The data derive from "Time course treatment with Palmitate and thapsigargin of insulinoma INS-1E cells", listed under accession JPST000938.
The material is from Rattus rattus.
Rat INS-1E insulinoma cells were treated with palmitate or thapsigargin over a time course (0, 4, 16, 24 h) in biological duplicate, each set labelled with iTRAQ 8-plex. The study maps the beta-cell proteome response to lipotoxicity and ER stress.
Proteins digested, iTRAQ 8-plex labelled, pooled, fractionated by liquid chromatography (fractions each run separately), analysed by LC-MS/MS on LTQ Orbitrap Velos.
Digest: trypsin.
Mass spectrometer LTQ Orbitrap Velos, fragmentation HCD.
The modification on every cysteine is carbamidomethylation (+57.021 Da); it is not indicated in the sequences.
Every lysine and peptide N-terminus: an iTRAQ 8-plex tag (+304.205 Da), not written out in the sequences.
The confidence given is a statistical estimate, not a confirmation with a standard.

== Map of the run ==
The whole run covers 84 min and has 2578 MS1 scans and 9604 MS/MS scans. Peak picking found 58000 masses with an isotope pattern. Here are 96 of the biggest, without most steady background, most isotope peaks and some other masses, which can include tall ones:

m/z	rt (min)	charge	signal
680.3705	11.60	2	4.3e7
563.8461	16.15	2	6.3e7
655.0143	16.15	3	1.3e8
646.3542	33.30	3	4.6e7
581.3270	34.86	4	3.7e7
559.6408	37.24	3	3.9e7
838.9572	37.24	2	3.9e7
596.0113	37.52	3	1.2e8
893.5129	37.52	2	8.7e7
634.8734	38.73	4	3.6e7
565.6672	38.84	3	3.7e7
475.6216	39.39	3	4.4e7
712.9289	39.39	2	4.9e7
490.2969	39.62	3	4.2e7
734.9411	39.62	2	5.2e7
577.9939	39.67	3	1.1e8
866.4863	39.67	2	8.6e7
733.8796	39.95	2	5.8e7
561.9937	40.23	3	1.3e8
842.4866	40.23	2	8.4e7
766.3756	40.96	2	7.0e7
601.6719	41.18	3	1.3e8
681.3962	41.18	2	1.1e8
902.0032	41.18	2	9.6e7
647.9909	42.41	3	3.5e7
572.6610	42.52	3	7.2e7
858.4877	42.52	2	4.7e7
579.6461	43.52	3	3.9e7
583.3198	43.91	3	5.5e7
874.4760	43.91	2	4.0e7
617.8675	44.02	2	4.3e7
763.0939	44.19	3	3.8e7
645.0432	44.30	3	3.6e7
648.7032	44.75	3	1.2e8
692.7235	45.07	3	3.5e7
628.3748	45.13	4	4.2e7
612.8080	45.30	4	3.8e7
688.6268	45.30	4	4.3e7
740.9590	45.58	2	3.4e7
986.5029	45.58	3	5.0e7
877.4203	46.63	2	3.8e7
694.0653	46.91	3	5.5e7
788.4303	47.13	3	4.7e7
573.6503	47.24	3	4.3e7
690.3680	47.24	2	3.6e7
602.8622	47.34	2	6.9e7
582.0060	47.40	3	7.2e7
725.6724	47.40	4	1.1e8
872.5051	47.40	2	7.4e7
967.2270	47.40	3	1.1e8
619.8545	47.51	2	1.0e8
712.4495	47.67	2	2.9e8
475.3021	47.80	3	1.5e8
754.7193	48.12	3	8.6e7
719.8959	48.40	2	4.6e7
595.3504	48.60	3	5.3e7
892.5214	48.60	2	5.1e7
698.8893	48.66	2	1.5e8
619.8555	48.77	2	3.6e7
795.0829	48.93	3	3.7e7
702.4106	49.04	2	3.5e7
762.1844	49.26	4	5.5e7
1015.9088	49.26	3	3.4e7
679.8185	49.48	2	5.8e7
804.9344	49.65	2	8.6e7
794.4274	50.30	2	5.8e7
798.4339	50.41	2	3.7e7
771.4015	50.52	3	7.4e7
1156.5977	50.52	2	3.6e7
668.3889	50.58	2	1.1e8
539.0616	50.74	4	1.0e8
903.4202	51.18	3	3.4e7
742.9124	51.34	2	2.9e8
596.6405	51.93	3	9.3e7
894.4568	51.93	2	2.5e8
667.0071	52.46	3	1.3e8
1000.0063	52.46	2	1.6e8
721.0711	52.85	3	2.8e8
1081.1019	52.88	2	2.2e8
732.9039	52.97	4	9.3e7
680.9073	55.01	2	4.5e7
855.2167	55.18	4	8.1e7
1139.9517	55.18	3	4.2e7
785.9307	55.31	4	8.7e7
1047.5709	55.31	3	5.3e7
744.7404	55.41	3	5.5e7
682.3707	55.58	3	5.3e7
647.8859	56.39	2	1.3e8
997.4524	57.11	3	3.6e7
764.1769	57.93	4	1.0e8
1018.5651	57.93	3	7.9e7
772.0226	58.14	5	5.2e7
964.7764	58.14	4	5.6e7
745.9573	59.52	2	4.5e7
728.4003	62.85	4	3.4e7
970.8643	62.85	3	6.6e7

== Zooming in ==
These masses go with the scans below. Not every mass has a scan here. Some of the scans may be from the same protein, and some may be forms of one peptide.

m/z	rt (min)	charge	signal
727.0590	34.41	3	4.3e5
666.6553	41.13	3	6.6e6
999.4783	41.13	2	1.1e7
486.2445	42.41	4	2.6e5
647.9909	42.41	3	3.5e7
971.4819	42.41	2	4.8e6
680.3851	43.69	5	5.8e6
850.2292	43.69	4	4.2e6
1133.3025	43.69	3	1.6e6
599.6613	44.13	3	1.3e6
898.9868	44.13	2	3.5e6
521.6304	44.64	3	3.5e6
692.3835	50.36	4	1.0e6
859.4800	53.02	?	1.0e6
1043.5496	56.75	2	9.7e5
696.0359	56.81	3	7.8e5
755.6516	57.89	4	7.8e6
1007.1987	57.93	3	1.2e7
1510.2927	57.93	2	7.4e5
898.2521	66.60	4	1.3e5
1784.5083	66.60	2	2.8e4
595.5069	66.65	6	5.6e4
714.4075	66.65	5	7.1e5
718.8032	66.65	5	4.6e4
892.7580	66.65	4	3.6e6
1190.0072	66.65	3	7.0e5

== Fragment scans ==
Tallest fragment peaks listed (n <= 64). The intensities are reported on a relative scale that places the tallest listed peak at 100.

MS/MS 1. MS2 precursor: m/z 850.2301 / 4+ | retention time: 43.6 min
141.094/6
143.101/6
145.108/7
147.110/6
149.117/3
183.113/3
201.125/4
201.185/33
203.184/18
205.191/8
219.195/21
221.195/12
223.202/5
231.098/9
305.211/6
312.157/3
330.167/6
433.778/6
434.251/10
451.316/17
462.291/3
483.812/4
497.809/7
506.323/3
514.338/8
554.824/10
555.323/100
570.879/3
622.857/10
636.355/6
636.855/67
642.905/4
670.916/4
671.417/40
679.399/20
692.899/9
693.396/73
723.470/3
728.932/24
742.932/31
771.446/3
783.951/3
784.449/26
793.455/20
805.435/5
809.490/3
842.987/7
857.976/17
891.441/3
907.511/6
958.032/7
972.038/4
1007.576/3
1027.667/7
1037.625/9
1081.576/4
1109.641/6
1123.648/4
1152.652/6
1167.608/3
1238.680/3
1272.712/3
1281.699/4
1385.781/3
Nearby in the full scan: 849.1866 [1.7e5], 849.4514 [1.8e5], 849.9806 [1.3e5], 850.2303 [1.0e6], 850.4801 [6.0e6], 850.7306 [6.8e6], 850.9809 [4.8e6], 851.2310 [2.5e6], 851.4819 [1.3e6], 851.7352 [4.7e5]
Matched peaks: 451.316 y1 | 1027.667 y4 | 514.338 y4(2+) | 570.879 y5(2+) | 642.905 y7(2+) | 671.417 y8(2+) | 434.251 b1 | 433.778 b2(2+) | 462.291 b3(2+) | 497.809 b4(2+) | 1109.641 b5 | 555.323 b5(2+) | 1272.712 b6 | 636.855 b6(2+) | 1385.781 b7 | 693.396 b7(2+) | 742.932 b8(2+) | 793.455 b9(2+) | 857.976 b10(2+) | 907.511 b11(2+) | 972.038 b12(2+) | 783.951 y10-H2O(2+) | 784.449 b9-H2O(2+) | 183.113 VT-H2O internal | 201.125 VT internal | 231.098 TE internal | 312.157 VTE-H2O internal | 330.167 VTE internal | 305.211 cleaved tag
Match: EKGADYLVTEVENGGSLGSKK [very strong, 99%]

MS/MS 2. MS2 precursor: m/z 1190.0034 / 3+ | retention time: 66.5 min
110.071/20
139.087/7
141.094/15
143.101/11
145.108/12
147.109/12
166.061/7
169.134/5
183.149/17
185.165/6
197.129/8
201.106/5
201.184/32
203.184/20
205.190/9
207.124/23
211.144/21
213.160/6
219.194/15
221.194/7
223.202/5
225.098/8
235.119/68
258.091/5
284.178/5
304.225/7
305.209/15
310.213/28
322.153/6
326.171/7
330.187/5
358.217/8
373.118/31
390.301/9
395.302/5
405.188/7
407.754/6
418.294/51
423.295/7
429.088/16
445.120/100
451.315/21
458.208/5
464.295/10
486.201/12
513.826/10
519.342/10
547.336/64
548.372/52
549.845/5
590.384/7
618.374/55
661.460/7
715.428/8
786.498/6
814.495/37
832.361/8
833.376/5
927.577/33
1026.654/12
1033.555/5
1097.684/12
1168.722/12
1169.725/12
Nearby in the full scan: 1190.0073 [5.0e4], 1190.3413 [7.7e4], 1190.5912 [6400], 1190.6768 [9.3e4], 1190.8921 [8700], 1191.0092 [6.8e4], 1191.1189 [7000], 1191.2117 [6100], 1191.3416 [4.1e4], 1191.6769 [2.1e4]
Matched peaks: 451.315 y1 | 548.372 y2 | 661.460 y3 | 1033.555 y6 | 418.294 b1 | 547.336 b2 | 618.374 b3 | 715.428 b4 | 814.495 b5 | 927.577 b6 | 1026.654 b7 | 1097.684 b8 | 1168.722 b9 | 390.301 a1 | 519.342 a2 | 590.384 a3 | 786.498 a5 | 310.213 PVL internal | 322.153 PHS internal | 326.171 DPI internal | 373.118 PCD internal | 423.295 PIVL internal | 486.201 LPCD internal | 110.071 imm H | 305.209 cleaved tag | 1169.725 b9 M+1
Match: LEAPVLVAAPHSTFFDPIVLLPCDLPK [very strong, 99%]

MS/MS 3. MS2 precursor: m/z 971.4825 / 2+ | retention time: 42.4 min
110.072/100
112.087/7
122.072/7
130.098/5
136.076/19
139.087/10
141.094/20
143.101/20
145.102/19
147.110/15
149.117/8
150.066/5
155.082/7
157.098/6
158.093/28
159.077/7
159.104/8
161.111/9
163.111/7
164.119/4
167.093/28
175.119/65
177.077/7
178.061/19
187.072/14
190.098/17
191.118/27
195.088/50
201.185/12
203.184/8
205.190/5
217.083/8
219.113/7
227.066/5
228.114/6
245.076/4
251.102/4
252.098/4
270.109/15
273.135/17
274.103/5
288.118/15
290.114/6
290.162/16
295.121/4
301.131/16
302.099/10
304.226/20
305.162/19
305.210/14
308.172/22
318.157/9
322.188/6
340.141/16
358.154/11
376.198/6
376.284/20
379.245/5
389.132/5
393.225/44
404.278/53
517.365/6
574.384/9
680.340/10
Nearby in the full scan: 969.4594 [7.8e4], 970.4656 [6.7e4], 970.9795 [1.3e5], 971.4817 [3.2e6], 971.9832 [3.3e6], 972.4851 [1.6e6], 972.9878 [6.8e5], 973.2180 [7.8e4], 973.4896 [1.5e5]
Matched peaks: 175.119 y1 | 322.188 y2 | 393.225 y3 | 680.340 y6 | 404.278 b1 | 517.365 b2 | 574.384 b3 | 158.093 y1-NH3 | 305.162 y2-NH3 | 376.198 y3-NH3 | 376.284 a1 | 270.109 DAT-H2O internal | 274.103 SGE internal | 288.118 DAT internal | 302.099 GED internal | 308.172 IGH internal | 358.154 GHY internal | 389.132 SGED internal | 110.072 imm H | 112.087 imm R-NH3 | 136.076 imm Y | 305.210 cleaved tag
Match: VIGHYSGEDATDAFR [very strong, 99%]

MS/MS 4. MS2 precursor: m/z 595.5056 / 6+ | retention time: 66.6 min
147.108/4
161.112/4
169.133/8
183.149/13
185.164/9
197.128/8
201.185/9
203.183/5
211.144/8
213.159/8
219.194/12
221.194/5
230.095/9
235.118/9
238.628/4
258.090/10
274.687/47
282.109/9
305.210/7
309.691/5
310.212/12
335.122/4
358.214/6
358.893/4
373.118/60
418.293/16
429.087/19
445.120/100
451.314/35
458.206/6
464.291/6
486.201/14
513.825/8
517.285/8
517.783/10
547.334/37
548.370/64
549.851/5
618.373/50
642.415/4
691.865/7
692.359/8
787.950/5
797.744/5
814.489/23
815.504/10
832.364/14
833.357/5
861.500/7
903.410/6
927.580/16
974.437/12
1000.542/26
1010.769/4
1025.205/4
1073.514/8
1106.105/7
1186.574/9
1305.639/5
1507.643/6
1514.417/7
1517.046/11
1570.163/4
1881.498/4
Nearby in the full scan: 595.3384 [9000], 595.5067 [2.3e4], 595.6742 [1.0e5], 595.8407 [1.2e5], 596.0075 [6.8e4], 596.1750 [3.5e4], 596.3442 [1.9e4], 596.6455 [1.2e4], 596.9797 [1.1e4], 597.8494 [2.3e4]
Same neutral mass as scan 2, in a different charge state and at about the same time. The peaks in common include that scan's b1, b2, b3, b5, b6, y1 and y2.
Matched peaks: 451.314 y1 | 548.370 y2 | 274.687 y2(2+) | 517.285 y6(2+) | 418.293 b1 | 547.334 b2 | 618.373 b3 | 814.489 b5 | 927.580 b6 | 1000.542 b16(2+) | 310.212 PVL internal | 373.118 PCD internal | 486.201 LPCD internal | 305.210 cleaved tag | 815.504 b5 M+1
Match: LEAPVLVAAPHSTFFDPIVLLPCDLPK [strong, 90%]

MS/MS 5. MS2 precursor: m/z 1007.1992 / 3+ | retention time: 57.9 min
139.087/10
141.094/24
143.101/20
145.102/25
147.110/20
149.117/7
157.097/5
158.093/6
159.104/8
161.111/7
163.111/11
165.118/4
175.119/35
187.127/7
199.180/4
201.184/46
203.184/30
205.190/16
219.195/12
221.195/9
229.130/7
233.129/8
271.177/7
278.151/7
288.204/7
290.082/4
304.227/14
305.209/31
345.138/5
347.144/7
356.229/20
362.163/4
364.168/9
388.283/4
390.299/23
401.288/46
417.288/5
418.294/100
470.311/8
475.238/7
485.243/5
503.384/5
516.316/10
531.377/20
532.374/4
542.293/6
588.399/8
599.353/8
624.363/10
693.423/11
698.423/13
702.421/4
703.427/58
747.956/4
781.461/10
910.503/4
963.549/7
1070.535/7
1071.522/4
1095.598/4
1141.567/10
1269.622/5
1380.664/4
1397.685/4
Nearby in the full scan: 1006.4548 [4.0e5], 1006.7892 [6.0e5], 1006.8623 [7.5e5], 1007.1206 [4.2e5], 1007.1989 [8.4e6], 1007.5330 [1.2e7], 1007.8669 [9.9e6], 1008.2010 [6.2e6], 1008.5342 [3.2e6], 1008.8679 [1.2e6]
Matched peaks: 175.119 y1 | 288.204 y2 | 401.288 y3 | 516.316 y4 | 418.294 b1 | 531.377 b2 | 588.399 b3 | 703.427 b4 | 963.549 b6 | 698.423 b7(2+) | 747.956 b8(2+) | 158.093 y1-NH3 | 271.177 y2-NH3 | 599.353 y5-CH4SO | 390.299 a1 | 503.384 a2 | 290.082 CE internal | 532.374 KV internal | 693.423 PYK internal | 305.209 cleaved tag
Match: IIGDPYKVQQACEM[Oxidation]VM[Oxidation]DILR [very strong, 99%]

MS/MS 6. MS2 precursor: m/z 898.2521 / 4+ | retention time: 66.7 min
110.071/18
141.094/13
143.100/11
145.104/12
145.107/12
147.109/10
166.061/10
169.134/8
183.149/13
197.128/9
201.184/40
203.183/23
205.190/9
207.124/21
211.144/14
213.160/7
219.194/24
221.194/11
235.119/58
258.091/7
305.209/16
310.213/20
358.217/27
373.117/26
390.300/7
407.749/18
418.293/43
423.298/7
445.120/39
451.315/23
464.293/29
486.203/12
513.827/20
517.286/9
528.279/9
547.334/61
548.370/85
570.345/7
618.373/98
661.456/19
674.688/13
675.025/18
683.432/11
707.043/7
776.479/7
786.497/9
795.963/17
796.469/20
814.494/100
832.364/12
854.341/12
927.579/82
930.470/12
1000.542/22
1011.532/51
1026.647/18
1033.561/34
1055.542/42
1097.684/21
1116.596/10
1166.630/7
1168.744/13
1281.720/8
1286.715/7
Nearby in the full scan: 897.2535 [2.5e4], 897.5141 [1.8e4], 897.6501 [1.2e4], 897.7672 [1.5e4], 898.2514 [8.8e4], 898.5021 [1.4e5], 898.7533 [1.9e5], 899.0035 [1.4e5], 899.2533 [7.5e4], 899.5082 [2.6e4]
Relative to scan 4, this peptide measures about 21.99 Da heavier. Recurring here: scan 4's b1, b2, b3, b5, b6, y1, y2 and y6(2+). Shifted by that mass, divided by the ion's charge: scan 4's b16(2+) to 1011.532.
Matched peaks: 451.315 y1 | 548.370 y2 | 661.456 y3 | 776.479 y4 | 1033.561 y6 | 517.286 y6(2+) | 1000.542 y14(2+) | 418.293 b1 | 547.334 b2 | 618.373 b3 | 814.494 b5 | 927.579 b6 | 1026.647 b7 | 1097.684 b8 | 795.963 b13(2+) | 1011.532 b16(2+) | 1116.596 b18(2+) | 390.300 a1 | 786.497 a5 | 169.134 PV-CO internal | 183.149 PI-CO internal | 197.128 PV internal | 207.124 PH-CO internal | 211.144 PI internal | 213.160 VL internal | 235.119 PH internal | 258.091 PC internal | 310.213 PVL internal | 373.117 PCD internal | 423.298 PIVL internal | 486.203 LPCD internal | 110.071 imm H | 305.209 cleaved tag | 796.469 b13(2+) M+1
Match: LEAPVLVAAPHSTFFDPIVLLPCDLPK with a sodium ion in place of a proton (+21.982 Da); the site is not settled [strong, 90%]

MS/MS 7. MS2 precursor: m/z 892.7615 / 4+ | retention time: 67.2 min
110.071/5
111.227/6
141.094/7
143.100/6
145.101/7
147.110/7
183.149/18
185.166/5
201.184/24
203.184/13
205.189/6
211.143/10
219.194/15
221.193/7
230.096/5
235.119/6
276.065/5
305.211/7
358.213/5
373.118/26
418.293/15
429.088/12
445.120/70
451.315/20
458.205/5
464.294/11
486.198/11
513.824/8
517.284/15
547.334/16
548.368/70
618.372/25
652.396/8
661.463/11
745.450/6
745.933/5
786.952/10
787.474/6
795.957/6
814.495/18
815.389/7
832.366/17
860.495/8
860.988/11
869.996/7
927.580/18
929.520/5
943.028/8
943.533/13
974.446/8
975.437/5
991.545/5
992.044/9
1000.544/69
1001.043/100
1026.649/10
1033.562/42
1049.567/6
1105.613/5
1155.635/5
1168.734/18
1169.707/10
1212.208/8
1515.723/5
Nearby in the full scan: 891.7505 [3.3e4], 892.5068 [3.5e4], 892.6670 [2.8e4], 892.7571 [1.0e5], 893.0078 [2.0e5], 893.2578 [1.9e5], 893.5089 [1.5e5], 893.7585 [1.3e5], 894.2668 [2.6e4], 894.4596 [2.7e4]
The same neutral mass as scan 4, in a different charge state. Shared peaks include scan 4's b2, b3, b5, b6, b16(2+), y1, y2 and y6(2+).
Matched peaks: 451.315 y1 | 548.368 y2 | 661.463 y3 | 1033.562 y6 | 517.284 y6(2+) | 418.293 b1 | 547.334 b2 | 618.372 b3 | 814.495 b5 | 927.580 b6 | 1026.649 b7 | 1168.734 b9 | 745.450 b12(2+) | 795.957 b13(2+) | 943.028 b15(2+) | 1000.544 b16(2+) | 1105.613 b18(2+) | 786.952 b13-H2O(2+) | 860.495 b14-H2O(2+) | 991.545 b16-H2O(2+) | 183.149 PI-CO internal | 211.143 PI internal | 235.119 PH internal | 276.065 CD internal | 373.118 PCD internal | 486.198 LPCD internal | 110.071 imm H | 305.211 cleaved tag | 860.988 b14-H2O(2+) M+1 | 943.533 b15(2+) M+1 | 992.044 b16-H2O(2+) M+1 | 1001.043 b16(2+) M+1
Match: LEAPVLVAAPHSTFFDPIVLLPCDLPK [strong, 90%]

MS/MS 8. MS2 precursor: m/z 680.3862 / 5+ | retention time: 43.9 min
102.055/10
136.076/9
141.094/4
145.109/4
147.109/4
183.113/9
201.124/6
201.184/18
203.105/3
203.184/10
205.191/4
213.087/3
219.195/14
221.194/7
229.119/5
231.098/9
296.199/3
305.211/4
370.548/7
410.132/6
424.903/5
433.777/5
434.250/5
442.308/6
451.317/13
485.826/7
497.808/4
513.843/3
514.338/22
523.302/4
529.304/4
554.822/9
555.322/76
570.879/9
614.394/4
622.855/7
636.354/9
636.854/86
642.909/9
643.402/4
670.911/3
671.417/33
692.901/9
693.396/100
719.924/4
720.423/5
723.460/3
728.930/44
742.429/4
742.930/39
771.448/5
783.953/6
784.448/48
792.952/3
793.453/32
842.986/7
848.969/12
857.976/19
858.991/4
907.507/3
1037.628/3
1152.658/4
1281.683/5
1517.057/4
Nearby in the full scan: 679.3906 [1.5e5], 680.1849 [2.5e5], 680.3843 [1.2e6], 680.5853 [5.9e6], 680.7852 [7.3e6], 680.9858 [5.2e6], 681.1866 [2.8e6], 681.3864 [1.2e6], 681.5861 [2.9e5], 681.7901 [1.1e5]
Same neutral mass as scan 1, at another charge and at about the same time. Shared peaks include scan 1's b9(2+), b10(2+), b11(2+), y1, y4(2+), y5(2+), y7(2+) and y8(2+).
Matched peaks: 451.317 y1 | 442.308 y2(2+) | 485.826 y3(2+) | 514.338 y4(2+) | 570.879 y5(2+) | 614.394 y6(2+) | 642.909 y7(2+) | 671.417 y8(2+) | 792.952 y10(2+) | 434.250 b1 | 433.777 b2(2+) | 497.808 b4(2+) | 555.322 b5(2+) | 636.854 b6(2+) | 693.396 b7(2+) | 742.930 b8(2+) | 793.453 b9(2+) | 857.976 b10(2+) | 907.507 b11(2+) | 719.924 y9-NH3(2+) | 783.953 y10-H2O(2+) | 784.448 b9-H2O(2+) | 848.969 b10-H2O(2+) | 183.113 VT-H2O internal | 201.124 VT internal | 203.105 TE-CO internal | 213.087 TE-H2O internal | 229.119 EV internal | 231.098 TE internal | 102.055 imm E | 136.076 imm Y | 305.211 cleaved tag | 643.402 y7(2+) M+1 | 720.423 y9-NH3(2+) M+1
Match: EKGADYLVTEVENGGSLGSKK [very strong, 99%]

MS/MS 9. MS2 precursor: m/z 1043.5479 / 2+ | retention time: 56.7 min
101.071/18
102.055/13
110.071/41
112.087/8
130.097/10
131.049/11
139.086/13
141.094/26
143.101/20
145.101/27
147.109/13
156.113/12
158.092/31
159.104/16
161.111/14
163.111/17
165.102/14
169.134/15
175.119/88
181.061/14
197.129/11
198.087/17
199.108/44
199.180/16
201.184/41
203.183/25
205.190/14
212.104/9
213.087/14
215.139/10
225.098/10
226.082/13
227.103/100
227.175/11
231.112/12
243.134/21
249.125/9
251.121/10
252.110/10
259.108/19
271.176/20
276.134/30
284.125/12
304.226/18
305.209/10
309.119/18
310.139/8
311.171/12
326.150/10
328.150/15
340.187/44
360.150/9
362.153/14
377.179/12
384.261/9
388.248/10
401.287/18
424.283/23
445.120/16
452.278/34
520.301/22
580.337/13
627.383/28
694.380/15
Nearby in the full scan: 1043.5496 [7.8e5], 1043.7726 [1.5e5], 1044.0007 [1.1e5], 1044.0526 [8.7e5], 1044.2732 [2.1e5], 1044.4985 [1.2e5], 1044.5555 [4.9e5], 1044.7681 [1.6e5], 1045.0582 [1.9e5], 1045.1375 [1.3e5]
Matched peaks: 175.119 y1 | 401.287 y3 | 627.383 y5 | 452.278 b1 | 580.337 b2 | 694.380 b3 | 158.092 y1-NH3 | 271.176 y2-NH3 | 384.261 y3-NH3 | 424.283 a1 | 310.139 TPE-H2O internal | 328.150 TPE internal | 340.187 PEL internal | 377.179 FQT internal | 101.071 imm Q | 102.055 imm E | 112.087 imm R-NH3 | 305.209 cleaved tag
Match: FQNM[Oxidation]LEFQTPELLR [strong, 90%]

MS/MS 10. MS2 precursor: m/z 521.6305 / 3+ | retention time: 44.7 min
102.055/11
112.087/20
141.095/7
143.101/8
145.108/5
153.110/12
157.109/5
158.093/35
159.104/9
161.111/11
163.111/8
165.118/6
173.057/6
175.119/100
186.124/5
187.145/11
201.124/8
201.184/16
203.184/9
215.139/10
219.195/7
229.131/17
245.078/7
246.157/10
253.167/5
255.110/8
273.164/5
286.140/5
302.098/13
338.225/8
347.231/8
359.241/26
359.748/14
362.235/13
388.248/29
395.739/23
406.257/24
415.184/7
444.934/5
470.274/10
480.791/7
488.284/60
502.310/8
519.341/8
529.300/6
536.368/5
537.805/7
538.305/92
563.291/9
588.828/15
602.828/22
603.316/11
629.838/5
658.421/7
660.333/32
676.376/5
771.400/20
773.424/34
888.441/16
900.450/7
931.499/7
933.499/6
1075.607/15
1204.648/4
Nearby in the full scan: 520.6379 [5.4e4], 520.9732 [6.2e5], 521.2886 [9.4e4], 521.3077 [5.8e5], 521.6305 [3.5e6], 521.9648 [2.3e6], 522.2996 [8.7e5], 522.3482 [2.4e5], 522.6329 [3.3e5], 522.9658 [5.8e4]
Matched peaks: 175.119 y1 | 246.157 y2 | 359.241 y3 | 488.284 y4 | 603.316 y5 | 660.333 y6 | 773.424 y7 | 888.441 y8 | 406.257 b1 | 519.341 b2 | 338.225 b3(2+) | 395.739 b4(2+) | 480.791 b6(2+) | 1075.607 b7 | 538.305 b7(2+) | 1204.648 b8 | 602.828 b8(2+) | 157.109 y1-H2O | 158.093 y1-NH3 | 229.131 y2-NH3 | 470.274 y4-H2O | 658.421 b3-NH3 | 529.300 b7-H2O(2+) | 173.057 GD internal | 245.078 DE internal | 286.140 DLG internal | 302.098 GDE internal | 415.184 LGDE internal | 102.055 imm E | 112.087 imm R-NH3
Match: TLRDLGDELAR [very strong, 99%]

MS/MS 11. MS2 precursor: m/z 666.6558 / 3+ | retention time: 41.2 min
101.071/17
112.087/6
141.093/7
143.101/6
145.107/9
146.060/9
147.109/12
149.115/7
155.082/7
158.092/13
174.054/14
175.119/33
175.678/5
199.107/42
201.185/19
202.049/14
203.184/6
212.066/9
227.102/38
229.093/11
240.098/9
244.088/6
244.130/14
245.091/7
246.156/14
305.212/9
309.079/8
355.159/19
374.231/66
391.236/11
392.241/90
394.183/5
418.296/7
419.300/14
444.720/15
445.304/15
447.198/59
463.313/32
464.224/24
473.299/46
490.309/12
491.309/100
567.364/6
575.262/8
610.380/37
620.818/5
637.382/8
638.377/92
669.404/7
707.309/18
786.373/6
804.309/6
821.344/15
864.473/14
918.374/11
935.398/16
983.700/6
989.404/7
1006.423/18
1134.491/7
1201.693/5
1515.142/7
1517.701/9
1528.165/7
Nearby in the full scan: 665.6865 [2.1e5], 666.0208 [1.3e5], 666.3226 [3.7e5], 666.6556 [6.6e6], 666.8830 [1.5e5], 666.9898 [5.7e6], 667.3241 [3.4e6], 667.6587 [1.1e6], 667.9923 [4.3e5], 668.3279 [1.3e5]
Matched peaks: 175.119 y1 | 246.156 y2 | 464.224 y3 | 707.309 y5 | 821.344 y6 | 935.398 y7 | 1006.423 y8 | 1134.491 y9 | 392.241 b1 | 491.309 b2 | 638.377 b3 | 864.473 b5 | 158.092 y1-NH3 | 447.198 y3-NH3 | 575.262 y4-H2O | 804.309 y6-NH3 | 918.374 y7-NH3 | 989.404 y8-NH3 | 473.299 b2-H2O | 1517.701 b11-NH3 | 463.313 a2 | 610.380 a3 | 199.107 PE-CO internal | 227.102 PE internal | 229.093 NN internal | 244.088 NE internal | 355.159 PEQ internal | 101.071 imm Q | 112.087 imm R-NH3 | 305.212 cleaved tag
Match: SVFPEQANNNEW[Dioxidation]AR [strong, 90%]

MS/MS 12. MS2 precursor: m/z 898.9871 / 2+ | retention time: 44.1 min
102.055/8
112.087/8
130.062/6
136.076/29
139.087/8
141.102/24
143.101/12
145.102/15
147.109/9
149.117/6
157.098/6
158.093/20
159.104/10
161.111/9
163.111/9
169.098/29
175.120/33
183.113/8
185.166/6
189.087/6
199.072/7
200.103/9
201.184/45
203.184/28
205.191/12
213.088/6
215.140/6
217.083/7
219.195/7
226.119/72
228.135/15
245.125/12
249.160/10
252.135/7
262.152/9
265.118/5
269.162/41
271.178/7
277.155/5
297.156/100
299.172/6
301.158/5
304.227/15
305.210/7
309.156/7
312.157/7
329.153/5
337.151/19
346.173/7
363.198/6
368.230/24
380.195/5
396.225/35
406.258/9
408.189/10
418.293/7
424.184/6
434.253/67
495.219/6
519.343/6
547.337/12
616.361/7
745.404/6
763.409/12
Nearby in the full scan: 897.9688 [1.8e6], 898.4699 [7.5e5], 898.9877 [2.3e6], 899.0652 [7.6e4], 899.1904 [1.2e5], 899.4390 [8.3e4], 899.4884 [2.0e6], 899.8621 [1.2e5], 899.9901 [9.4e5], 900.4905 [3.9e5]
Matched peaks: 175.120 y1 | 262.152 y2 | 363.198 y3 | 434.253 b1 | 547.337 b2 | 763.409 b4 | 158.093 y1-NH3 | 245.125 y2-NH3 | 346.173 y3-NH3 | 396.225 y7-H2O(2+) | 616.361 b3-H2O | 745.404 b4-H2O | 406.258 a1 | 519.343 a2 | 200.103 AGA internal | 226.119 PAG internal | 228.135 GAV internal | 297.156 PAGA internal | 299.172 AGAV internal | 102.055 imm E | 112.087 imm R-NH3 | 136.076 imm Y | 305.210 cleaved tag
Match: ELSEPAGAVIYTSR [strong, 90%]

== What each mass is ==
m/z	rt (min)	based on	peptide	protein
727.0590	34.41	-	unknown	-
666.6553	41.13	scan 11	SVFPEQANNNEW[Dioxidation]AR	Psmd3
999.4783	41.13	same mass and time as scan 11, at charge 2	SVFPEQANNNEW[Dioxidation]AR	Psmd3
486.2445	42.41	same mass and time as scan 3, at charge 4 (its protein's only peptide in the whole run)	VIGHYSGEDATDAFR	Fads2 (rests on one peptide)
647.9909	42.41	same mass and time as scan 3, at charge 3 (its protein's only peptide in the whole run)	VIGHYSGEDATDAFR	Fads2 (rests on one peptide)
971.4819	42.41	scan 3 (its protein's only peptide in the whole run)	VIGHYSGEDATDAFR	Fads2 (rests on one peptide)
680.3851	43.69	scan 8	EKGADYLVTEVENGGSLGSKK	Pkm
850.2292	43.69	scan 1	EKGADYLVTEVENGGSLGSKK	Pkm
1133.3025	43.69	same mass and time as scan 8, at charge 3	EKGADYLVTEVENGGSLGSKK	Pkm
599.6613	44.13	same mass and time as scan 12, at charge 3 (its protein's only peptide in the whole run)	ELSEPAGAVIYTSR	Pfas (rests on one peptide)
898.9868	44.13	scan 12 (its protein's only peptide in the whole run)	ELSEPAGAVIYTSR	Pfas (rests on one peptide)
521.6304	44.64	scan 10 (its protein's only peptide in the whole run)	TLRDLGDELAR	Msto1 (rests on one peptide)
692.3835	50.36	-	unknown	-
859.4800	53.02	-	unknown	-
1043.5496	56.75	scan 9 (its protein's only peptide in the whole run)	FQNM[Oxidation]LEFQTPELLR	Ythdc2 (rests on one peptide)
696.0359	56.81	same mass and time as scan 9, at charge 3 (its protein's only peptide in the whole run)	FQNM[Oxidation]LEFQTPELLR	Ythdc2 (rests on one peptide)
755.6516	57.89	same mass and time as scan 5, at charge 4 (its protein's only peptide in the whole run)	IIGDPYKVQQACEM[Oxidation]VM[Oxidation]DILR	Khsrp (rests on one peptide)
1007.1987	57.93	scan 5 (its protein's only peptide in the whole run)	IIGDPYKVQQACEM[Oxidation]VM[Oxidation]DILR	Khsrp (rests on one peptide)
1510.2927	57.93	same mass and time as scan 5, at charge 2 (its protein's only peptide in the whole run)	IIGDPYKVQQACEM[Oxidation]VM[Oxidation]DILR	Khsrp (rests on one peptide)
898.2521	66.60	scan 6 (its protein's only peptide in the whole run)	LEAPVLVAAPHSTFFDPIVLLPCDLPK plus a sodium ion in place of a proton (+21.982 Da), site not determined	Lpcat4 (rests on one peptide)
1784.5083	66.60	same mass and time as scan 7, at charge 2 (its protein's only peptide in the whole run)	LEAPVLVAAPHSTFFDPIVLLPCDLPK	Lpcat4 (rests on one peptide)
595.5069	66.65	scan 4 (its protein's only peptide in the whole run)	LEAPVLVAAPHSTFFDPIVLLPCDLPK	Lpcat4 (rests on one peptide)
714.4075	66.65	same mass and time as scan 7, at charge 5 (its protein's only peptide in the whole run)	LEAPVLVAAPHSTFFDPIVLLPCDLPK	Lpcat4 (rests on one peptide)
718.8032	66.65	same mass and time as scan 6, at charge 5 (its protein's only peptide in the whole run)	LEAPVLVAAPHSTFFDPIVLLPCDLPK + a sodium ion in place of a proton (+21.982 Da) (site open)	Lpcat4 (rests on one peptide)
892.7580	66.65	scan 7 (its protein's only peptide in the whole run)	LEAPVLVAAPHSTFFDPIVLLPCDLPK	Lpcat4 (rests on one peptide)
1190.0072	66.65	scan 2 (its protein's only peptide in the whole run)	LEAPVLVAAPHSTFFDPIVLLPCDLPK	Lpcat4 (rests on one peptide)